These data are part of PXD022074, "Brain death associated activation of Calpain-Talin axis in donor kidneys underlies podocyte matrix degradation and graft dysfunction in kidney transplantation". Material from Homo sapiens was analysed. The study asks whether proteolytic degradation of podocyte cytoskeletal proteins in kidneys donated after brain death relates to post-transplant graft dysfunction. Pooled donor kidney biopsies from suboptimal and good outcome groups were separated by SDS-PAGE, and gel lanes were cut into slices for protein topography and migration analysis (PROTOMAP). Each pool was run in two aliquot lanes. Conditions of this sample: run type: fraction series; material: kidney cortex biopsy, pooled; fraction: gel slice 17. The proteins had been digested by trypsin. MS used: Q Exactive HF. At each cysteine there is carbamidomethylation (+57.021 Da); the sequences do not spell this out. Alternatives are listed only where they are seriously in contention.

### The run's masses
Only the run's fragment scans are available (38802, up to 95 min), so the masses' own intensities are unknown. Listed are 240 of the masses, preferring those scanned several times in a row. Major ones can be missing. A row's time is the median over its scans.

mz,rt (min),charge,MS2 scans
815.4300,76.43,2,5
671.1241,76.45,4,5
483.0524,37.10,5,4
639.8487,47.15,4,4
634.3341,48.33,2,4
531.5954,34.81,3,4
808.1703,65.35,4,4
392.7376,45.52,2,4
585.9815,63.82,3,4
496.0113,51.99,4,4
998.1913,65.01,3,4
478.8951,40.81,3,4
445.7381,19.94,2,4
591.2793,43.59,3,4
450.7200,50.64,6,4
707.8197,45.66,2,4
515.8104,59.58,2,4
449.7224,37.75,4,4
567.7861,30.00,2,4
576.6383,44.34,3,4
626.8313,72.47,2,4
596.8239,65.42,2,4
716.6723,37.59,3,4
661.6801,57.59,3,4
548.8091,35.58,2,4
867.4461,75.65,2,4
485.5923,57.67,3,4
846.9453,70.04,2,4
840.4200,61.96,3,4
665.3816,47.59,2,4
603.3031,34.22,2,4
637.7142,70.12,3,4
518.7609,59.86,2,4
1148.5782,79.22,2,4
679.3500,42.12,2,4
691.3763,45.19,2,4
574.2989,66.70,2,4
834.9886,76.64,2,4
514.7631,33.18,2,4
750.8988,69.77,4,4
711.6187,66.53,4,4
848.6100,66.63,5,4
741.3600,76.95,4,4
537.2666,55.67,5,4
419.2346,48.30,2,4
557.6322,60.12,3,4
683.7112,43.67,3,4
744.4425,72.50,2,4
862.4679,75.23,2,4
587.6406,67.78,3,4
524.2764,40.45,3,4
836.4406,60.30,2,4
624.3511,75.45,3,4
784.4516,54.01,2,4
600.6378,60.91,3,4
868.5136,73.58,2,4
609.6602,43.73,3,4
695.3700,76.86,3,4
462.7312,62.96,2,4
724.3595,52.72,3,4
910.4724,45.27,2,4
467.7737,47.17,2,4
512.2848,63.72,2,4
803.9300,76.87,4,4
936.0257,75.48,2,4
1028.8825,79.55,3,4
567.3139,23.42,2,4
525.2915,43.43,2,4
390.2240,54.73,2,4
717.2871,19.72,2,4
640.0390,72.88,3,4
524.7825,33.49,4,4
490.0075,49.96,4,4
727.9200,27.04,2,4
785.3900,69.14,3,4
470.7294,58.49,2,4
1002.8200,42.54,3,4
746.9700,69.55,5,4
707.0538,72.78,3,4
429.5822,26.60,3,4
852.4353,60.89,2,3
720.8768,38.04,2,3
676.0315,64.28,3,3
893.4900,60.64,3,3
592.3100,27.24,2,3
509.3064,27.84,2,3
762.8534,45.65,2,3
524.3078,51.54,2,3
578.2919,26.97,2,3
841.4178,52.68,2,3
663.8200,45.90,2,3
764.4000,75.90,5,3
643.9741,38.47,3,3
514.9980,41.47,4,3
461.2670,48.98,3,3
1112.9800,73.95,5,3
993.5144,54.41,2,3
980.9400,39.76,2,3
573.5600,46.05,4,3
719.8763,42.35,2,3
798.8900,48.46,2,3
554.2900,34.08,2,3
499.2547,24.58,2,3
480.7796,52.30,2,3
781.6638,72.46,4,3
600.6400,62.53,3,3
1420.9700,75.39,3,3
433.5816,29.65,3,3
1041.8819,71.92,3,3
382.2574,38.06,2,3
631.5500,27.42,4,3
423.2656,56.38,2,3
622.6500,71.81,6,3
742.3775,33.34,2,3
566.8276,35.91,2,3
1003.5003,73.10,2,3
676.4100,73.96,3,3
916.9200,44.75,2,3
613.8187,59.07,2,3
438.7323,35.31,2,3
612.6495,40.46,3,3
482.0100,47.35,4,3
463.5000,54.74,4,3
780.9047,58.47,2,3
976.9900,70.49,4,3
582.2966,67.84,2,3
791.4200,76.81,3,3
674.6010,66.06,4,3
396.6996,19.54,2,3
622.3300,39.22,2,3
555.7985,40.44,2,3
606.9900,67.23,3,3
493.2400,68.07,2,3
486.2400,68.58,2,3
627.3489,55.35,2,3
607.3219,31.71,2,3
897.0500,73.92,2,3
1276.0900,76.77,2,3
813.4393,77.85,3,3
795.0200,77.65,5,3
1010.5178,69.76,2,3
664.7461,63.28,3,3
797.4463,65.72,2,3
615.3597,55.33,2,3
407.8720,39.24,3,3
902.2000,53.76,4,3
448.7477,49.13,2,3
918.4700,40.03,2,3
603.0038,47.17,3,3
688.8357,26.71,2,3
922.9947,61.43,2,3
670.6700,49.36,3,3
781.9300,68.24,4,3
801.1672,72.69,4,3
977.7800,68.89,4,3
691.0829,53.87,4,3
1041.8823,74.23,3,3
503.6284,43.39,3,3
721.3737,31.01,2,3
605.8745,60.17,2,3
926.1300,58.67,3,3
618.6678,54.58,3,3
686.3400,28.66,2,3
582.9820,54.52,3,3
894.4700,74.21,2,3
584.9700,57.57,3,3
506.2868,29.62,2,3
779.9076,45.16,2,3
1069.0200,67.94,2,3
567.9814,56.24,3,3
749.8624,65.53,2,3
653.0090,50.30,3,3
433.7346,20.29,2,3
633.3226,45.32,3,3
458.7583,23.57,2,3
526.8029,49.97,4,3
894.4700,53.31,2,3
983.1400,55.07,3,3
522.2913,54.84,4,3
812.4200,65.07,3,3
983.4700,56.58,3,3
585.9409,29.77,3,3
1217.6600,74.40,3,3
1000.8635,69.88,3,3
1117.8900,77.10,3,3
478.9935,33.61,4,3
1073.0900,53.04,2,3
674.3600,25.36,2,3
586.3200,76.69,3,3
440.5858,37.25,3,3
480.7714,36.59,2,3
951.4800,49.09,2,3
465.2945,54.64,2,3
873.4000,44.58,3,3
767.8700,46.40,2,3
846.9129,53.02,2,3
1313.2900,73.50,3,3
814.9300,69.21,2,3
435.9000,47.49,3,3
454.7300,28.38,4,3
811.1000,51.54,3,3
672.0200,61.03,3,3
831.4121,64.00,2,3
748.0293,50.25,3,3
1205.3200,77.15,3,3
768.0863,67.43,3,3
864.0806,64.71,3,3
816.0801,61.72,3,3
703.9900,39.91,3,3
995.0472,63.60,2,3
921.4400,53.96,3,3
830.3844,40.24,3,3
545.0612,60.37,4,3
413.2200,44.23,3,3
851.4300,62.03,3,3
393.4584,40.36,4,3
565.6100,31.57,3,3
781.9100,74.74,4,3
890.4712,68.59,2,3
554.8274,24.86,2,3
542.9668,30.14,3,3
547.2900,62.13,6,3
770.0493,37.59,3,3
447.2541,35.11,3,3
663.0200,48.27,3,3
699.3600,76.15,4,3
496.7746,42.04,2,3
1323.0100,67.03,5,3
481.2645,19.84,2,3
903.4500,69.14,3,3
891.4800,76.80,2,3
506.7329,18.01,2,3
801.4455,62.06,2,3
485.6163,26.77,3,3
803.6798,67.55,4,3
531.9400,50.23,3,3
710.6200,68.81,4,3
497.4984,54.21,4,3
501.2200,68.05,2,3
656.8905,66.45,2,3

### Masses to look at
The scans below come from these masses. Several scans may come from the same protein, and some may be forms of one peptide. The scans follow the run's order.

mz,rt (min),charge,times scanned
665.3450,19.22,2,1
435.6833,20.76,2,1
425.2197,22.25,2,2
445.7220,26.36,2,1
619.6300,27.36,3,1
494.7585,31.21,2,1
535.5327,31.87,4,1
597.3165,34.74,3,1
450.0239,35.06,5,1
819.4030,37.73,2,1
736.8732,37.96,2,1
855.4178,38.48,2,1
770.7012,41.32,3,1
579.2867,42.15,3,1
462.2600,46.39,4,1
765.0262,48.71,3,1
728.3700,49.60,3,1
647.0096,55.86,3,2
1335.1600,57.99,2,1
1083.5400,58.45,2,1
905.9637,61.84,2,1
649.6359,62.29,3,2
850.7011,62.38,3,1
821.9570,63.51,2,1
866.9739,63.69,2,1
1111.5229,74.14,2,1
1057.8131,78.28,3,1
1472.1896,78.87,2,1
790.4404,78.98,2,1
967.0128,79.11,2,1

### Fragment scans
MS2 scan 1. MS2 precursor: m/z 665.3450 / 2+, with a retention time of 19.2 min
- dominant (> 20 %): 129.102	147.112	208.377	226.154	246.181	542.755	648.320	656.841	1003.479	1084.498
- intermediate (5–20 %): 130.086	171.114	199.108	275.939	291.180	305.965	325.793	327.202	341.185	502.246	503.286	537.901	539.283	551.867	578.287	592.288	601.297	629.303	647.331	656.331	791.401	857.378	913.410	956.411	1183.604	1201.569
Peak annotations:
- y1-H2O, 129.10
- y1-NH3, 130.09
- y1, 147.11
- int PT-CO, 171.11
- int PT, 199.11
- b2, 226.15
- y2, 246.18
- b3, 327.20
- y9++, 502.25
- y5, 503.29
- b5, 539.28
- b10++, 542.76
- b11++, 592.29
- y11++, 601.30
- parent-H2O++, 656.33
- parent-NH3++, 656.84
- y7, 791.40
- y9, 1003.48
- b10, 1084.50
- y11, 1201.57
Hits:
  KPTPDKCAADVK, secure

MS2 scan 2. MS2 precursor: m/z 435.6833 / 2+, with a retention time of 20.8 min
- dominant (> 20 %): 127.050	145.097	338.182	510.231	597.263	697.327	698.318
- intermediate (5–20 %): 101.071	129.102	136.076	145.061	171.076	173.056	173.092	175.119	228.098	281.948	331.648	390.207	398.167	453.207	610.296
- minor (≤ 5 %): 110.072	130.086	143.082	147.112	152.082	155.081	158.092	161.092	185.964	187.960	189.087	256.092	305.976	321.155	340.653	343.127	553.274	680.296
Peak annotations:
- immonium Y, 136.08
- a2, 145.06
- y1-NH3, 158.09
- int TS-CO, 161.09
- int TS-H2O, 171.08
- b2, 173.06
- y1, 175.12
- int TS, 189.09
- b3-H2O, 256.09
- y2-NH3, 321.16
- y2, 338.18
- y6-H2O++, 340.65
- b4-H2O, 343.13
- y7-H2O++, 398.17
- y3, 453.21
- y4, 510.23
- y5, 597.26
- y6-H2O, 680.30
Hits:
  GDTSGDYR, secure

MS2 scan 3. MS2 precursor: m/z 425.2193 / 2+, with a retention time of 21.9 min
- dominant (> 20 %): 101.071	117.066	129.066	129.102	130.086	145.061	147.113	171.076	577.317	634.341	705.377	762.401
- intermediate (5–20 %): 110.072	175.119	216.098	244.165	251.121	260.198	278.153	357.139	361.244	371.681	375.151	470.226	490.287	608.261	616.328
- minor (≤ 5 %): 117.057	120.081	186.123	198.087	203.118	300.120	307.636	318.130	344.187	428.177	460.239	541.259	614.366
Peak annotations:
- int GA-CO, 101.07
- a2, 117.07
- int GA, 129.07
- y1-H2O, 129.10
- y1-NH3, 130.09
- b2, 145.06
- y1, 147.11
- b3-H2O, 198.09
- b3, 216.10
- y2, 260.20
- int SET-H2O, 300.12
- int SET, 318.13
- y7-H2O++, 344.19
- y3, 361.24
- int GSET, 375.15
- y4, 490.29
- y5, 577.32
- y6-H2O, 616.33
- y6, 634.34
- y7, 705.38
- y8, 762.40
Hits:
  SGAGSETLK, secure

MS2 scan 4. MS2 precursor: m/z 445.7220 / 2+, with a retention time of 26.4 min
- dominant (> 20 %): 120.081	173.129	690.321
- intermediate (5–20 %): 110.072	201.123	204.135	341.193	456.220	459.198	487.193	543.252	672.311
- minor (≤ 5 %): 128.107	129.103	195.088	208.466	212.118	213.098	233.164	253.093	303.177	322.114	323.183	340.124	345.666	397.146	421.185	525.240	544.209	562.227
Peak annotations:
- immonium H, 110.07
- immonium F, 120.08
- y1-H2O, 129.10
- a2, 173.13
- int HG, 195.09
- b2, 201.12
- y2, 204.14
- int DH, 253.09
- int SDH-H2O, 322.11
- y3-H2O, 323.18
- int SDH, 340.12
- y3, 341.19
- y6++, 345.67
- int SDHG, 397.15
- y4, 456.22
- int FSDH, 487.19
- y5-H2O, 525.24
- y5, 543.25
- y6-H2O, 672.31
- y6, 690.32
Hits:
  SLFSDHGK, secure

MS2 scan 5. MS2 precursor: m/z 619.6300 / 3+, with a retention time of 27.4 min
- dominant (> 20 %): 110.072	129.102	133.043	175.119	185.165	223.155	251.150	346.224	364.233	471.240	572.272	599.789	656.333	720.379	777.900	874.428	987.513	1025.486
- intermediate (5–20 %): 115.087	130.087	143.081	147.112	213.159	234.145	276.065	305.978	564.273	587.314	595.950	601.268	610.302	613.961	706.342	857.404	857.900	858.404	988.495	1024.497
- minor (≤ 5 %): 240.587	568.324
Peak annotations:
- immonium H, 110.07
- a2, 115.09
- immonium C(cam), 133.04
- b2, 143.08
- y1, 175.12
- y7++, 471.24
- y9++, 564.27
- y14+++, 572.27
- y15+++, 595.95
- y10++, 599.79
- parent-NH3+++, 613.96
- y11++, 656.33
- y12++, 720.38
- y13++, 777.90
- y14++, 857.90
Hits:
  AACDKLAADCAHELRR, probable

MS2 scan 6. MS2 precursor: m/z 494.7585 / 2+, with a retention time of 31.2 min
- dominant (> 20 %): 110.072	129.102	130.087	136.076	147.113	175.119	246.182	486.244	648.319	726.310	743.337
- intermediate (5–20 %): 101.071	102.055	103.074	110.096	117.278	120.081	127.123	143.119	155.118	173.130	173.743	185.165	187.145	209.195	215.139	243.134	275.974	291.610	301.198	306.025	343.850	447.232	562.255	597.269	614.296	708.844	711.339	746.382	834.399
Peak annotations:
- immonium E, 102.06
- a1, 127.12
- y1-H2O, 129.10
- y1-NH3, 130.09
- y1, 147.11
- b1, 155.12
- y2, 246.18
- parent-NH3++, 486.24
- b5-NH3, 597.27
- b5, 614.30
- y6, 648.32
- b6-NH3, 726.31
- b6, 743.34
- y7, 834.40
Hits:
  [Delta:H(2)C(2)]-KWGTDEVK, probable

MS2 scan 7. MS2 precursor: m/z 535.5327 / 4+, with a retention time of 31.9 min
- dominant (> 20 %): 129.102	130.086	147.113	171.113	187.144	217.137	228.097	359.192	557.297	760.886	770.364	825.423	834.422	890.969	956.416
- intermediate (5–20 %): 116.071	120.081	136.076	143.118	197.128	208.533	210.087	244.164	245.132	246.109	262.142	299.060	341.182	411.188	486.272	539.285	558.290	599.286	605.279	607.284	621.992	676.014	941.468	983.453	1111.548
Peak annotations:
- immonium F, 120.08
- y1-H2O, 129.10
- y1-NH3, 130.09
- immonium Y, 136.08
- a2, 143.12
- y1, 147.11
- b2, 171.11
- int GST-H2O, 228.10
- int GST, 246.11
- y2, 262.14
- b4-H2O, 341.18
- b4, 359.19
- int PTPD, 411.19
- y5-H2O, 539.29
- y5, 557.30
- y18+++, 676.01
- y13++, 760.89
- y14-H2O++, 825.42
- y14++, 834.42
- b16++, 890.97
Hits:
  IGSTIFGERDYSKKPTPDK, secure

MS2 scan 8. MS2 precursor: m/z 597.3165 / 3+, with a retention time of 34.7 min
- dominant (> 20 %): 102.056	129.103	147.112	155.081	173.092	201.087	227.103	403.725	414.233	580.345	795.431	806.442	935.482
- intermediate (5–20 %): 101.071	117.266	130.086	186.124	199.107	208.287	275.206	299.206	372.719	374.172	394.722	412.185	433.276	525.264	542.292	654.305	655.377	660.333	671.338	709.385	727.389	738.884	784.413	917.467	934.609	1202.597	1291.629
Peak annotations:
- immonium Q, 101.07
- immonium E, 102.06
- y1-H2O, 129.10
- y1-NH3, 130.09
- y1, 147.11
- a2, 173.09
- int GK, 186.12
- int EP-CO, 199.11
- b2, 201.09
- int EP, 227.10
- y2, 275.21
- int LGK, 299.21
- int PEF, 374.17
- y7-H2O++, 394.72
- y7++, 403.73
- int LGKD, 414.23
- y4, 433.28
- y5, 580.35
- int PEFSAK, 660.33
- y6, 709.39
- b7, 727.39
- y13++, 738.88
- y14++, 795.43
- y7, 806.44
- y8-H2O, 917.47
- y8, 935.48
- y11, 1291.63
Hits:
  AELGKDLQEPEFSAKK, secure

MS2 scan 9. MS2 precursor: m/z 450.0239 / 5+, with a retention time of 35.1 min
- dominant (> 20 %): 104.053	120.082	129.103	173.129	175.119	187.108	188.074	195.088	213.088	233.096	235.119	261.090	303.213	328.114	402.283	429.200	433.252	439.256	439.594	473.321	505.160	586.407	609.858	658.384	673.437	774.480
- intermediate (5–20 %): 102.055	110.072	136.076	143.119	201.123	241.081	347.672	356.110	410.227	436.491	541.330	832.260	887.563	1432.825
Peak annotations:
- immonium E, 102.06
- immonium M, 104.05
- immonium H, 110.07
- int SL-CO, 173.13
- y1, 175.12
- int HG, 195.09
- int SL, 201.12
- int DP, 213.09
- a2, 233.10
- int PH, 235.12
- b2, 261.09
- y2, 303.21
- int DPD, 328.11
- y3, 402.28
- int PHGH, 429.20
- y12+++, 439.26
- y12+++ M+1, 439.59
- y4, 473.32
- b4, 505.16
- y10++, 541.33
- y5, 586.41
- y11++, 609.86
- y12++, 658.38
- y6, 673.44
- y7, 774.48
- b7, 832.26
- y8, 887.56
Hits:
  MEEDPDDVPHGHITSLAVKR, secure

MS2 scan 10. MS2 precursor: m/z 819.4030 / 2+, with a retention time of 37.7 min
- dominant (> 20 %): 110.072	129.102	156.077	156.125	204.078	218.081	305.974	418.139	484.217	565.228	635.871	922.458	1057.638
Peak annotations:
- immonium H, 110.07
- y1, 156.08
- a2, 204.08
- b4, 418.14
- y4, 484.22
- y8, 922.46
Hits:
  CAADVKAPLEVAQEH, probable

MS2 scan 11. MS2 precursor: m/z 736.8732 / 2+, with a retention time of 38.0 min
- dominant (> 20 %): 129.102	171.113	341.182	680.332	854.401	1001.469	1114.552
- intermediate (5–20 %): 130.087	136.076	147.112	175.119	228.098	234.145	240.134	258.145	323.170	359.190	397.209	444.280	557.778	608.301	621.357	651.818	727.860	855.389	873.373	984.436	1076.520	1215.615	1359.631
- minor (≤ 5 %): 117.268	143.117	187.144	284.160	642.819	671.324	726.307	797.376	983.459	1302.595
Relative to scan 7, the neutral mass is about 666.37 Da lighter. Shared peaks include scan 7's b2, b4 and y1.
Peak annotations:
- y1-H2O, 129.10
- y1-NH3, 130.09
- immonium Y, 136.08
- a2, 143.12
- y1, 147.11
- b2, 171.11
- y2, 234.15
- b3-H2O, 240.13
- b3, 258.15
- b4-H2O, 341.18
- b4, 359.19
- y3, 397.21
- y9++, 557.78
- y10++, 608.30
- y11-H2O++, 642.82
- y11++, 651.82
- y12-H2O++, 671.32
- y12++, 680.33
- parent-H2O++, 727.86
- y6, 797.38
- y7, 854.40
- y8-H2O, 983.46
- y8-NH3, 984.44
- y8, 1001.47
- y9, 1114.55
- y10, 1215.62
Hits:
  IGSTIFGERDYSK, secure

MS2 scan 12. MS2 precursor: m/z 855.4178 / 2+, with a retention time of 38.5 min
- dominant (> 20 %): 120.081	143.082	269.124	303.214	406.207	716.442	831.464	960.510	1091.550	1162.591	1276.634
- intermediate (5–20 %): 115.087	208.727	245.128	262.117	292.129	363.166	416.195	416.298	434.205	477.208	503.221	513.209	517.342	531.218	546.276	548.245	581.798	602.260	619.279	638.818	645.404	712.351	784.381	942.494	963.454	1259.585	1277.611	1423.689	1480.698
Peak annotations:
- a2, 115.09
- immonium F, 120.08
- b2, 143.08
- int FN, 262.12
- b4-H2O, 269.12
- int SGF, 292.13
- y2, 303.21
- int ASGF, 363.17
- a5, 406.21
- b5-H2O, 416.20
- y3, 416.30
- b5, 434.21
- y4, 517.34
- b6-NH3, 531.22
- y9++, 546.28
- b6, 548.25
- y10++, 581.80
- b7-NH3, 602.26
- b7, 619.28
- y11++, 638.82
- y5, 645.40
- y12++, 712.35
- y6, 716.44
- y14++, 784.38
- y7, 831.46
- y8-H2O, 942.49
- y8, 960.51
- y9, 1091.55
- y10, 1162.59
- y11-NH3, 1259.59
- y11, 1276.63
- y12, 1423.69
Hits:
  AASGFNAMEDAQTLRK, secure

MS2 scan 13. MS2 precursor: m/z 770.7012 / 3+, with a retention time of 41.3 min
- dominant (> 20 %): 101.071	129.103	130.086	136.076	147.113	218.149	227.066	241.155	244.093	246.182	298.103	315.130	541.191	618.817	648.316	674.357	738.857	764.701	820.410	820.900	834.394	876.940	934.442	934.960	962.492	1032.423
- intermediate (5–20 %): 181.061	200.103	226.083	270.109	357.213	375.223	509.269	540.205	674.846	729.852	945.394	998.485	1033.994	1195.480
Relative to scan 6, the neutral mass is about 1321.58 Da heavier. Shared peaks include that scan's y1, y2, y6 and y7.
Peak annotations:
- a1, 101.07
- y1-H2O, 129.10
- y1-NH3, 130.09
- immonium Y, 136.08
- y1, 147.11
- int AQ, 200.10
- b2-H2O, 226.08
- b2-NH3, 227.07
- b2, 244.09
- y2, 246.18
- b3-NH3, 298.10
- b3, 315.13
- y3-H2O, 357.21
- y3, 375.22
- b5-H2O, 540.21
- b5-NH3, 541.19
- y6, 648.32
- y12++, 674.36
- b13-H2O++, 729.85
- b13++, 738.86
- parent-H2O+++, 764.70
- y14++, 820.41
- y7, 834.39
- y15++, 876.94
- y16++, 934.44
- b8-H2O, 945.39
- y8, 962.49
- y17++, 998.49
- y18++, 1033.99
Hits:
  QDAQDLYEAGEKKWGTDEVK, secure

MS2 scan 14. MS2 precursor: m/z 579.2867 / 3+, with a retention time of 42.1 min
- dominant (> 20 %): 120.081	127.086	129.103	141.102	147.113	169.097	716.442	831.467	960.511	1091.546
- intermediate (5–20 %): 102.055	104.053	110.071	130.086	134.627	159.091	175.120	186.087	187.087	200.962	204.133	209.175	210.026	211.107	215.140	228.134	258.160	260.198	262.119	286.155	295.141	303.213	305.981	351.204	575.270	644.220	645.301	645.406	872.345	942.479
Against scan 12, the neutral mass is about 26.02 Da heavier. Shared peaks include scan 12's y2, y5, y6, y7, y8 and y9. Shifted by that mass: that scan's b2 to 169.10, b7 to 645.30.
Peak annotations:
- immonium E, 102.06
- immonium M, 104.05
- immonium F, 120.08
- y1-H2O, 129.10
- y1-NH3, 130.09
- a2, 141.10
- y1, 147.11
- b2, 169.10
- int NA, 186.09
- int TL, 215.14
- a3, 228.13
- int FN, 262.12
- b4-H2O, 295.14
- y2, 303.21
- b7, 645.30
- y5, 645.41
- y6, 716.44
- y7, 831.47
- y8, 960.51
- y9, 1091.55
Hits:
  [Delta:H(2)C(2)]-AASGFNAMEDAQTLRK, probable

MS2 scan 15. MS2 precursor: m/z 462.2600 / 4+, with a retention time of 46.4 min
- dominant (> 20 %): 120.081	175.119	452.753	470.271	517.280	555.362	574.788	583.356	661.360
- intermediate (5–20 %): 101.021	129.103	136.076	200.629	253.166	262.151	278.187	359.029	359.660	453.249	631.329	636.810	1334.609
Peak annotations:
- immonium F, 120.08
- y1, 175.12
- b2-NH3, 253.17
- y7++, 452.75
- b4-NH3, 453.25
- b4, 470.27
- y8++, 517.28
- a5, 555.36
- y9++, 574.79
- b5, 583.36
- y10++, 631.33
Hits:
  LREALLDESRPLFER selected as M+2, secure

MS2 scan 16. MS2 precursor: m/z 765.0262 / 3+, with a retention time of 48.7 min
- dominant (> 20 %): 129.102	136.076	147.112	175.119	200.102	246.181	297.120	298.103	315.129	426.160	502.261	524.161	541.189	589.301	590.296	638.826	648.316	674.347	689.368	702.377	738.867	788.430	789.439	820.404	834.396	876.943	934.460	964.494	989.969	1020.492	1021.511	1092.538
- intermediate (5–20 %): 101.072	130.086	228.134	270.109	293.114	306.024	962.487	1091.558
Compared with scan 13, the neutral mass is about 17.02 Da lighter. The peaks in common include that scan's y2, y6, y7, y8, y12++, y14++, y15++ and y16++. Shifted by that mass: that scan's b3 to 298.10.
Peak annotations:
- immonium Q, 101.07
- y1-H2O, 129.10
- y1-NH3, 130.09
- immonium Y, 136.08
- y1, 147.11
- int AQ, 200.10
- y2, 246.18
- a3, 270.11
- int YE, 293.11
- b3, 298.10
- int DAQ, 315.13
- b4, 426.16
- b5-NH3, 524.16
- b5, 541.19
- y11++, 638.83
- y6, 648.32
- y12++, 674.35
- y13++, 738.87
- y14++, 820.40
- y7, 834.40
- y15++, 876.94
- y16++, 934.46
- y8, 962.49
- y17-NH3++, 989.97
Hits:
  [Gln->pyro-Glu]-QDAQDLYEAGEKKWGTDEVK, secure
Probably mixed in: VAGHPNIVINNAAGNFISPTER/3 at m/z 764.40, with y1 175.12, b3 228.13, y4 502.26, b7 689.37, y6 702.38

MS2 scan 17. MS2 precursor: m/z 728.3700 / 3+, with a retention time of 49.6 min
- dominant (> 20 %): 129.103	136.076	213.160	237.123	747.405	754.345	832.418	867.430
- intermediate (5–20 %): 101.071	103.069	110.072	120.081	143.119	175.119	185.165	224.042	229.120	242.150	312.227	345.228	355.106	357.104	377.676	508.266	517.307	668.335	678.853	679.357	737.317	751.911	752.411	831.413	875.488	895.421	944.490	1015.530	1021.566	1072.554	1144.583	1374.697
Peak annotations:
- immonium Q, 101.07
- immonium H, 110.07
- b2++, 129.10
- y1, 175.12
- y8++, 508.27
- y16++, 895.42
- y8, 1015.53
- y9, 1072.55
Hits:
  KKHADSMAELGEQIDNLQR, probable

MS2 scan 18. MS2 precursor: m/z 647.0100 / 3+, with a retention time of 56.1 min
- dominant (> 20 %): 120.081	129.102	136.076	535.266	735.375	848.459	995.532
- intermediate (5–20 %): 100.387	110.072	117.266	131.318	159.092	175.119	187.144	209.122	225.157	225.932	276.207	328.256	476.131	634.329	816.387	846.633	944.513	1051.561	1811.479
Peak annotations:
- immonium F, 120.08
- immonium W, 159.09
- y1, 175.12
- y4, 535.27
- y5, 634.33
- y6, 735.38
- b7, 816.39
- y7, 848.46
- y8, 995.53
Hits:
  KWGTDEVKFLTVLCSR, probable

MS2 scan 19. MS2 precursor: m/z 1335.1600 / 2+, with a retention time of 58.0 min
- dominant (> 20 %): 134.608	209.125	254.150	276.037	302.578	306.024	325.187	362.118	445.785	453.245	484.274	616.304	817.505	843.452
Peak annotations:
- b2, 254.15
- b3, 325.19
- b4, 453.25
- b5, 616.30
- y8, 843.45
Hits:
  [Delta:H(2)C(2)]-VQAQYPGVCINNEVVEPSAEQIAK, uncertain

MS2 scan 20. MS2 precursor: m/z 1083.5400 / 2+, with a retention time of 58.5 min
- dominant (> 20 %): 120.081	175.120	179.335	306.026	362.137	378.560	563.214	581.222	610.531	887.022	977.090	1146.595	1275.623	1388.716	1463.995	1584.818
Peak annotations:
- y1, 175.12
- b3-NH3, 362.14
- b5-H2O, 563.21
- b5, 581.22
- y10, 1146.60
- y11, 1275.62
- y12, 1388.72
- y14, 1584.82
Hits:
  QYSSDPVIEVAETCQLAVR selected as M+1, probable

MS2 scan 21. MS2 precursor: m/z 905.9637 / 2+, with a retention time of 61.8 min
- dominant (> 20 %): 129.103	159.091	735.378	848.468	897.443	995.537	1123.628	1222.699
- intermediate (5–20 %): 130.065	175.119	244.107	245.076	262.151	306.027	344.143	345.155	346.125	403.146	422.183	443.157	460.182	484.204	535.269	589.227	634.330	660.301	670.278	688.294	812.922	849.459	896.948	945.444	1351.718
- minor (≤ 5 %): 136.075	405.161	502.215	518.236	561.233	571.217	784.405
Relative to scan 18, this peptide measures about 128.10 Da lighter. The peaks in common include scan 18's y1, y4, y5, y6, y7 and y8. Shifted by that mass: that scan's b7 to 688.29 (b6 here).
Peak annotations:
- immonium W, 159.09
- y1, 175.12
- b2, 244.11
- int DE, 245.08
- y2, 262.15
- int DEV, 344.14
- b3, 345.16
- int TDE, 346.13
- int GTDE, 403.15
- y3-NH3, 405.16
- y3, 422.18
- b4, 460.18
- y4-NH3, 518.24
- y4, 535.27
- a5, 561.23
- b5-H2O, 571.22
- b5, 589.23
- y5, 634.33
- a6, 660.30
- b6-H2O, 670.28
- b6, 688.29
- y6, 735.38
- y13++, 784.41
- y14++, 812.92
- y7, 848.47
- parent-H2O++, 896.95
- parent-NH3++, 897.44
- b8-H2O, 945.44
- y8, 995.54
- y9, 1123.63
- y10, 1222.70
Hits:
  WGTDEVKFLTVLCSR, secure

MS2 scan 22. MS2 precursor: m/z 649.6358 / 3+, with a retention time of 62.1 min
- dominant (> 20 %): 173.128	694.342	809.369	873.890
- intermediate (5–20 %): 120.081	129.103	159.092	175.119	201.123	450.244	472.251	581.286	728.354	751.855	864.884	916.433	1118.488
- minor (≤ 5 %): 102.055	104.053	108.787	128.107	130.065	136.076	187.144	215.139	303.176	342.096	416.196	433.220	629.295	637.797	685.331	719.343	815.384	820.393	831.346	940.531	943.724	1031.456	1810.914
Peak annotations:
- immonium E, 102.06
- immonium M, 104.05
- immonium F, 120.08
- a2, 173.13
- y1, 175.12
- b2, 201.12
- y2, 303.18
- y3-NH3, 433.22
- y3, 450.24
- int DIRS, 472.25
- y4, 581.29
- y10++, 637.80
- y11-H2O++, 685.33
- y11++, 694.34
- y5, 728.35
- y12++, 751.86
- y13++, 809.37
- y6, 815.38
- y14-H2O++, 864.88
- y14++, 873.89
- b8, 916.43
- b9, 1031.46
- y9, 1118.49
Hits:
  SLEDDIRSDTSFMFQR, secure

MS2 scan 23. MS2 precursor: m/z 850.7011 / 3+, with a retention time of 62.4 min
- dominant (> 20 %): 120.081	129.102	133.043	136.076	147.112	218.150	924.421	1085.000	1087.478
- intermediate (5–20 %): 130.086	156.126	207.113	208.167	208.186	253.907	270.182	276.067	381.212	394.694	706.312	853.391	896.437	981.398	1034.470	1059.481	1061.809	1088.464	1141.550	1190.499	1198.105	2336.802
Peak annotations:
- immonium F, 120.08
- y1-H2O, 129.10
- y1-NH3, 130.09
- immonium C(cam), 133.04
- immonium Y, 136.08
- y1, 147.11
- y2, 218.15
- y3, 381.21
- b6, 706.31
- b7, 853.39
- b8, 924.42
- a9, 1059.48
- b9, 1087.48
- y9, 1190.50
Hits:
  FTARDDFAYCLNCFCDLYAK, probable

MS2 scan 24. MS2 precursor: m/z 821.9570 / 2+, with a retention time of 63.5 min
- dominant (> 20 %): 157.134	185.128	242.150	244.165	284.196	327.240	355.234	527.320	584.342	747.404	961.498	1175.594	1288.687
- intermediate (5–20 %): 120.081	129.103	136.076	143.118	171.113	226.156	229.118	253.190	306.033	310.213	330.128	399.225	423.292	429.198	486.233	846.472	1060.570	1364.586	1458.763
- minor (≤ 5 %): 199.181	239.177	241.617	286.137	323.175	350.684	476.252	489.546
Peak annotations:
- y1-H2O, 129.10
- immonium Y, 136.08
- int IG-CO, 143.12
- a2, 157.13
- int IG, 171.11
- b2, 185.13
- y2-H2O, 226.16
- int LD, 229.12
- b3, 242.15
- y2, 244.17
- int IGL, 284.20
- a4, 327.24
- int DVD, 330.13
- b4, 355.23
- int GLLD, 399.23
- int DVDV, 429.20
- y5, 527.32
- y6, 584.34
- y7, 747.40
- y8, 846.47
- y9, 961.50
- y10, 1060.57
- y11, 1175.59
- y12, 1288.69
Hits:
  AIGLLDVDVYGPSVPK, secure

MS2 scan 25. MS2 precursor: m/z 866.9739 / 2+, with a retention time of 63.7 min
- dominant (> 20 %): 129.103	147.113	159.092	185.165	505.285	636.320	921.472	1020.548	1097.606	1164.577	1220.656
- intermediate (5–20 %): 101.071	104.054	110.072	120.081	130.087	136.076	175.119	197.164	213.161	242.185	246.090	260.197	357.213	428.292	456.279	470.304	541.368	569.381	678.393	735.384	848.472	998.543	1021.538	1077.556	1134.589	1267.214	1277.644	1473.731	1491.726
Peak annotations:
- immonium M, 104.05
- y1-H2O, 129.10
- y1-NH3, 130.09
- y1, 147.11
- int VL-CO, 185.17
- int VL, 213.16
- b2, 242.19
- int MN, 246.09
- y2, 260.20
- b3, 357.21
- b4, 456.28
- y4, 505.29
- y5, 636.32
- y6, 735.38
- y7, 848.47
- b9, 998.54
- y9, 1077.56
- b10, 1097.61
- y10, 1164.58
- y11, 1277.64
- b13, 1473.73
- y13, 1491.73
Hits:
  KLDVLSNDLVMNMLK, secure

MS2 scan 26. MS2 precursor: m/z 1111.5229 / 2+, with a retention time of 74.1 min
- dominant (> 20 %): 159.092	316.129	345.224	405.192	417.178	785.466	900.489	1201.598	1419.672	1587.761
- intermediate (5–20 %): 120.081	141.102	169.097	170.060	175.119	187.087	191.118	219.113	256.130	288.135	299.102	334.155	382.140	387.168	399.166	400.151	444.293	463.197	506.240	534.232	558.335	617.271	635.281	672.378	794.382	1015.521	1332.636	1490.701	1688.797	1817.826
Peak annotations:
- immonium F, 120.08
- int PA-CO, 141.10
- immonium W, 159.09
- int PA, 169.10
- y1, 175.12
- a2, 191.12
- b2, 219.11
- int PAS, 256.13
- int WE-CO, 288.14
- int WE, 316.13
- int FW, 334.16
- y3, 345.22
- int PASM, 387.17
- int WET-H2O, 399.17
- b3, 405.19
- int WET, 417.18
- y4, 444.29
- int FWE, 463.20
- a4, 506.24
- b4, 534.23
- y5, 558.34
- b5-H2O, 617.27
- b5, 635.28
- y6, 672.38
- y7, 785.47
- y14++, 794.38
- y8, 900.49
- y9, 1015.52
- y10, 1201.60
- y11, 1332.64
- y12, 1419.67
- y13, 1490.70
- y14, 1587.76
- y15, 1688.80
- y16, 1817.83
Hits:
  AFWETPASMWDDINNVGLR, secure

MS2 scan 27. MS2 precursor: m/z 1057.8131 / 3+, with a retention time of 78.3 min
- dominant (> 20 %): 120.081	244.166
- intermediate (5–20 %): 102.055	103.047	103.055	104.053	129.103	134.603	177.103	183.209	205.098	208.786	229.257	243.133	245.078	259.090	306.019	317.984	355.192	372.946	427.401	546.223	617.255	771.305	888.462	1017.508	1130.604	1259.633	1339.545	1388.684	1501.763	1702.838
Peak annotations:
- immonium E, 102.06
- immonium M, 104.05
- immonium F, 120.08
- a2, 129.10
- int EL, 243.13
- int EE, 259.09
- y7, 888.46
- y8, 1017.51
- y9, 1130.60
- y10, 1259.63
- b12, 1339.55
- y11, 1388.68
- y12, 1501.76
Hits:
  VGFGDDFDEDELMAELEELEQEELNKK, probable

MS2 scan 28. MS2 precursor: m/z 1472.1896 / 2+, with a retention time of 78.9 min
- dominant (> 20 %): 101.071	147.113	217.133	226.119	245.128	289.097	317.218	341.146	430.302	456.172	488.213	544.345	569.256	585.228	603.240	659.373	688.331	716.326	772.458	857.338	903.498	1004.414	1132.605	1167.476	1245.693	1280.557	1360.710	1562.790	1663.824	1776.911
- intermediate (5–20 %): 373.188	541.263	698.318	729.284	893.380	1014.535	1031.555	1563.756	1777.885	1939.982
Peak annotations:
- immonium Q, 101.07
- y1, 147.11
- a2, 217.13
- int PQ, 226.12
- b2, 245.13
- int CQ, 289.10
- y3, 317.22
- int PQD, 341.15
- b3, 373.19
- y4, 430.30
- int PQDD, 456.17
- b4, 488.21
- y5, 544.35
- int PQDDL, 569.26
- b5-H2O, 585.23
- b5, 603.24
- y6, 659.37
- a6, 688.33
- b6-H2O, 698.32
- b6, 716.33
- int PQDDLC, 729.28
- y7, 772.46
- y8, 903.50
- b8, 1004.41
- y9-NH3, 1014.54
- y9, 1031.56
- y10, 1132.61
- b9, 1167.48
- y11, 1245.69
- b10, 1280.56
- y12, 1360.71
- y15, 1663.82
- y16, 1776.91
- y17, 1939.98
Hits:
  FPQDDLCQYITSDDLTQMLDNLGLK, secure

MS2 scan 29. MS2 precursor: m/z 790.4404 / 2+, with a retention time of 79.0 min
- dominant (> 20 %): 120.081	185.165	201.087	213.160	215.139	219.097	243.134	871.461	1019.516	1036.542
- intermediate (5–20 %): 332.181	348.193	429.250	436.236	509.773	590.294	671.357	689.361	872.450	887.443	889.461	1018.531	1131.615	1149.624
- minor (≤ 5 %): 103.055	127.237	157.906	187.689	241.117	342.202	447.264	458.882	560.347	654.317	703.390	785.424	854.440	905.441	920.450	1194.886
Peak annotations:
- immonium F, 120.08
- a2, 185.17
- y2-H2O, 201.09
- b2, 213.16
- int TL, 215.14
- y2, 219.10
- int IE, 243.13
- y3, 332.18
- int VIE, 342.20
- int LSF, 348.19
- b6-H2O, 671.36
- b6, 689.36
- b7-NH3, 785.42
- b8-H2O, 871.46
- b8-NH3, 872.45
- b9-H2O, 1018.53
- b9-NH3, 1019.52
- b9, 1036.54
- b10-H2O, 1131.62
- b10, 1149.62
Hits:
  VLFNNTLSFIVIEA, secure

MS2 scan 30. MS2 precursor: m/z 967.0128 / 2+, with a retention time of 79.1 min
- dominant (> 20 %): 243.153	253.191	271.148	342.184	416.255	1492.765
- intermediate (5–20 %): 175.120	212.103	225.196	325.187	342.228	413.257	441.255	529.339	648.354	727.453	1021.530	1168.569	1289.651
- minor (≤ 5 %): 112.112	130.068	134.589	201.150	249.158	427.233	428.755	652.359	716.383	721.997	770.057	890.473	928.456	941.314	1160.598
Peak annotations:
- a1, 112.11
- int PN, 212.10
- a2, 243.15
- b2, 271.15
- int PNL, 325.19
- b3, 342.18
- a4, 413.26
- b4, 441.26
- y6, 648.35
- b6, 652.36
- int PNLFML, 716.38
- y8, 890.47
- y9, 1021.53
- y10, 1168.57
- y13, 1492.77
Hits:
  [Delta:H(2)C(2)]-LMAVPNLFMLETVDSVK, probable

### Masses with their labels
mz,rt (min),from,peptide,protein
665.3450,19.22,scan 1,KPTPDKCAADVK,PLPBP
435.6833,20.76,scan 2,GDTSGDYR,ANXA4 (or a close relative)
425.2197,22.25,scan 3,SGAGSETLK,NUBPL
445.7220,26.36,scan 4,SLFSDHGK,HNMT
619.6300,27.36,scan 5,AACDKLAADCAHELRR,DHRS1
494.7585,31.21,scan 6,[Delta:H(2)C(2)]-KWGTDEVK,ANXA4
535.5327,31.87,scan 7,IGSTIFGERDYSKKPTPDK,PLPBP
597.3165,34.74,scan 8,AELGKDLQEPEFSAKK,HNMT
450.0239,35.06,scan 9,MEEDPDDVPHGHITSLAVKR,NAA10
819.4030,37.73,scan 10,CAADVKAPLEVAQEH,PLPBP
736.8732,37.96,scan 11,IGSTIFGERDYSK,PLPBP
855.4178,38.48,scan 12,AASGFNAMEDAQTLRK,ANXA4
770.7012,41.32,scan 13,QDAQDLYEAGEKKWGTDEVK,ANXA4
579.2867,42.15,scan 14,[Delta:H(2)C(2)]-AASGFNAMEDAQTLRK,ANXA4
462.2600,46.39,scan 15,LREALLDESRPLFER selected as M+2,DOHH
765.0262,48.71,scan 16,[Gln->pyro-Glu]-QDAQDLYEAGEKKWGTDEVK,ANXA4
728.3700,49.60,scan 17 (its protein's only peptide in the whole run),KKHADSMAELGEQIDNLQR,MYH8 (rests on one peptide)
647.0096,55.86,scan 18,KWGTDEVKFLTVLCSR,ANXA4
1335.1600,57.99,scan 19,[Delta:H(2)C(2)]-VQAQYPGVCINNEVVEPSAEQIAK (only a guess),"HNMT, if the peptide is right"
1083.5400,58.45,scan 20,QYSSDPVIEVAETCQLAVR selected as M+1,DOHH
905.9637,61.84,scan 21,WGTDEVKFLTVLCSR,ANXA4
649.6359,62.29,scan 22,SLEDDIRSDTSFMFQR,ANXA4
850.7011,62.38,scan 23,FTARDDFAYCLNCFCDLYAK,FHL2
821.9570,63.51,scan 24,AIGLLDVDVYGPSVPK,NUBPL
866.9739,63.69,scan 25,KLDVLSNDLVMNMLK,FBP1
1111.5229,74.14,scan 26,AFWETPASMWDDINNVGLR,DHRS1
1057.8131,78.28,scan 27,VGFGDDFDEDELMAELEELEQEELNKK,CHMP4C
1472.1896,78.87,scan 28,FPQDDLCQYITSDDLTQMLDNLGLK,HNMT
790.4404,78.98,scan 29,VLFNNTLSFIVIEA,HNMT
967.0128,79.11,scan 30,[Delta:H(2)C(2)]-LMAVPNLFMLETVDSVK,PLPBP

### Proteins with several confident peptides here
- Scans 1, 7, 10, 11 and 30: 5 peptides of Pyridoxal phosphate homeostasis protein (PLPBP, O94903). These scans cover residues 105-121 and 242-275 of its 275 residues.
- Scans 2, 6, 12, 13, 14, 16, 18, 21 and 22: 7 peptides of Annexin A4 (ANXA4, P09525). These scans cover residues 10-25, 135-150, 173-200 and 301-308 of its 319 residues. 1 of the peptides could also come from a close relative.
- Scans 3 and 24: 2 peptides of Iron-sulfur cluster transfer protein NUBPL (NUBPL, Q8TB37). These scans cover residues 38-46 and 100-115 of its 319 residues.
- Scans 4, 8, 28 and 29: 4 peptides of Histamine N-methyltransferase (HNMT, P50135). These scans cover residues 7-14, 190-214, 260-275 and 279-292 of its 292 residues. Scan 19 may belong here too.
- Scans 5 and 26: 2 peptides of Dehydrogenase/reductase SDR family member 1 (DHRS1, Q96LJ7). These scans cover residues 107-125 and 168-183 of its 313 residues.
- Scans 15 and 20: 2 peptides of Deoxyhypusine hydroxylase (DOHH, Q9BU89). These scans cover residues 109-127 and 161-175 of its 302 residues.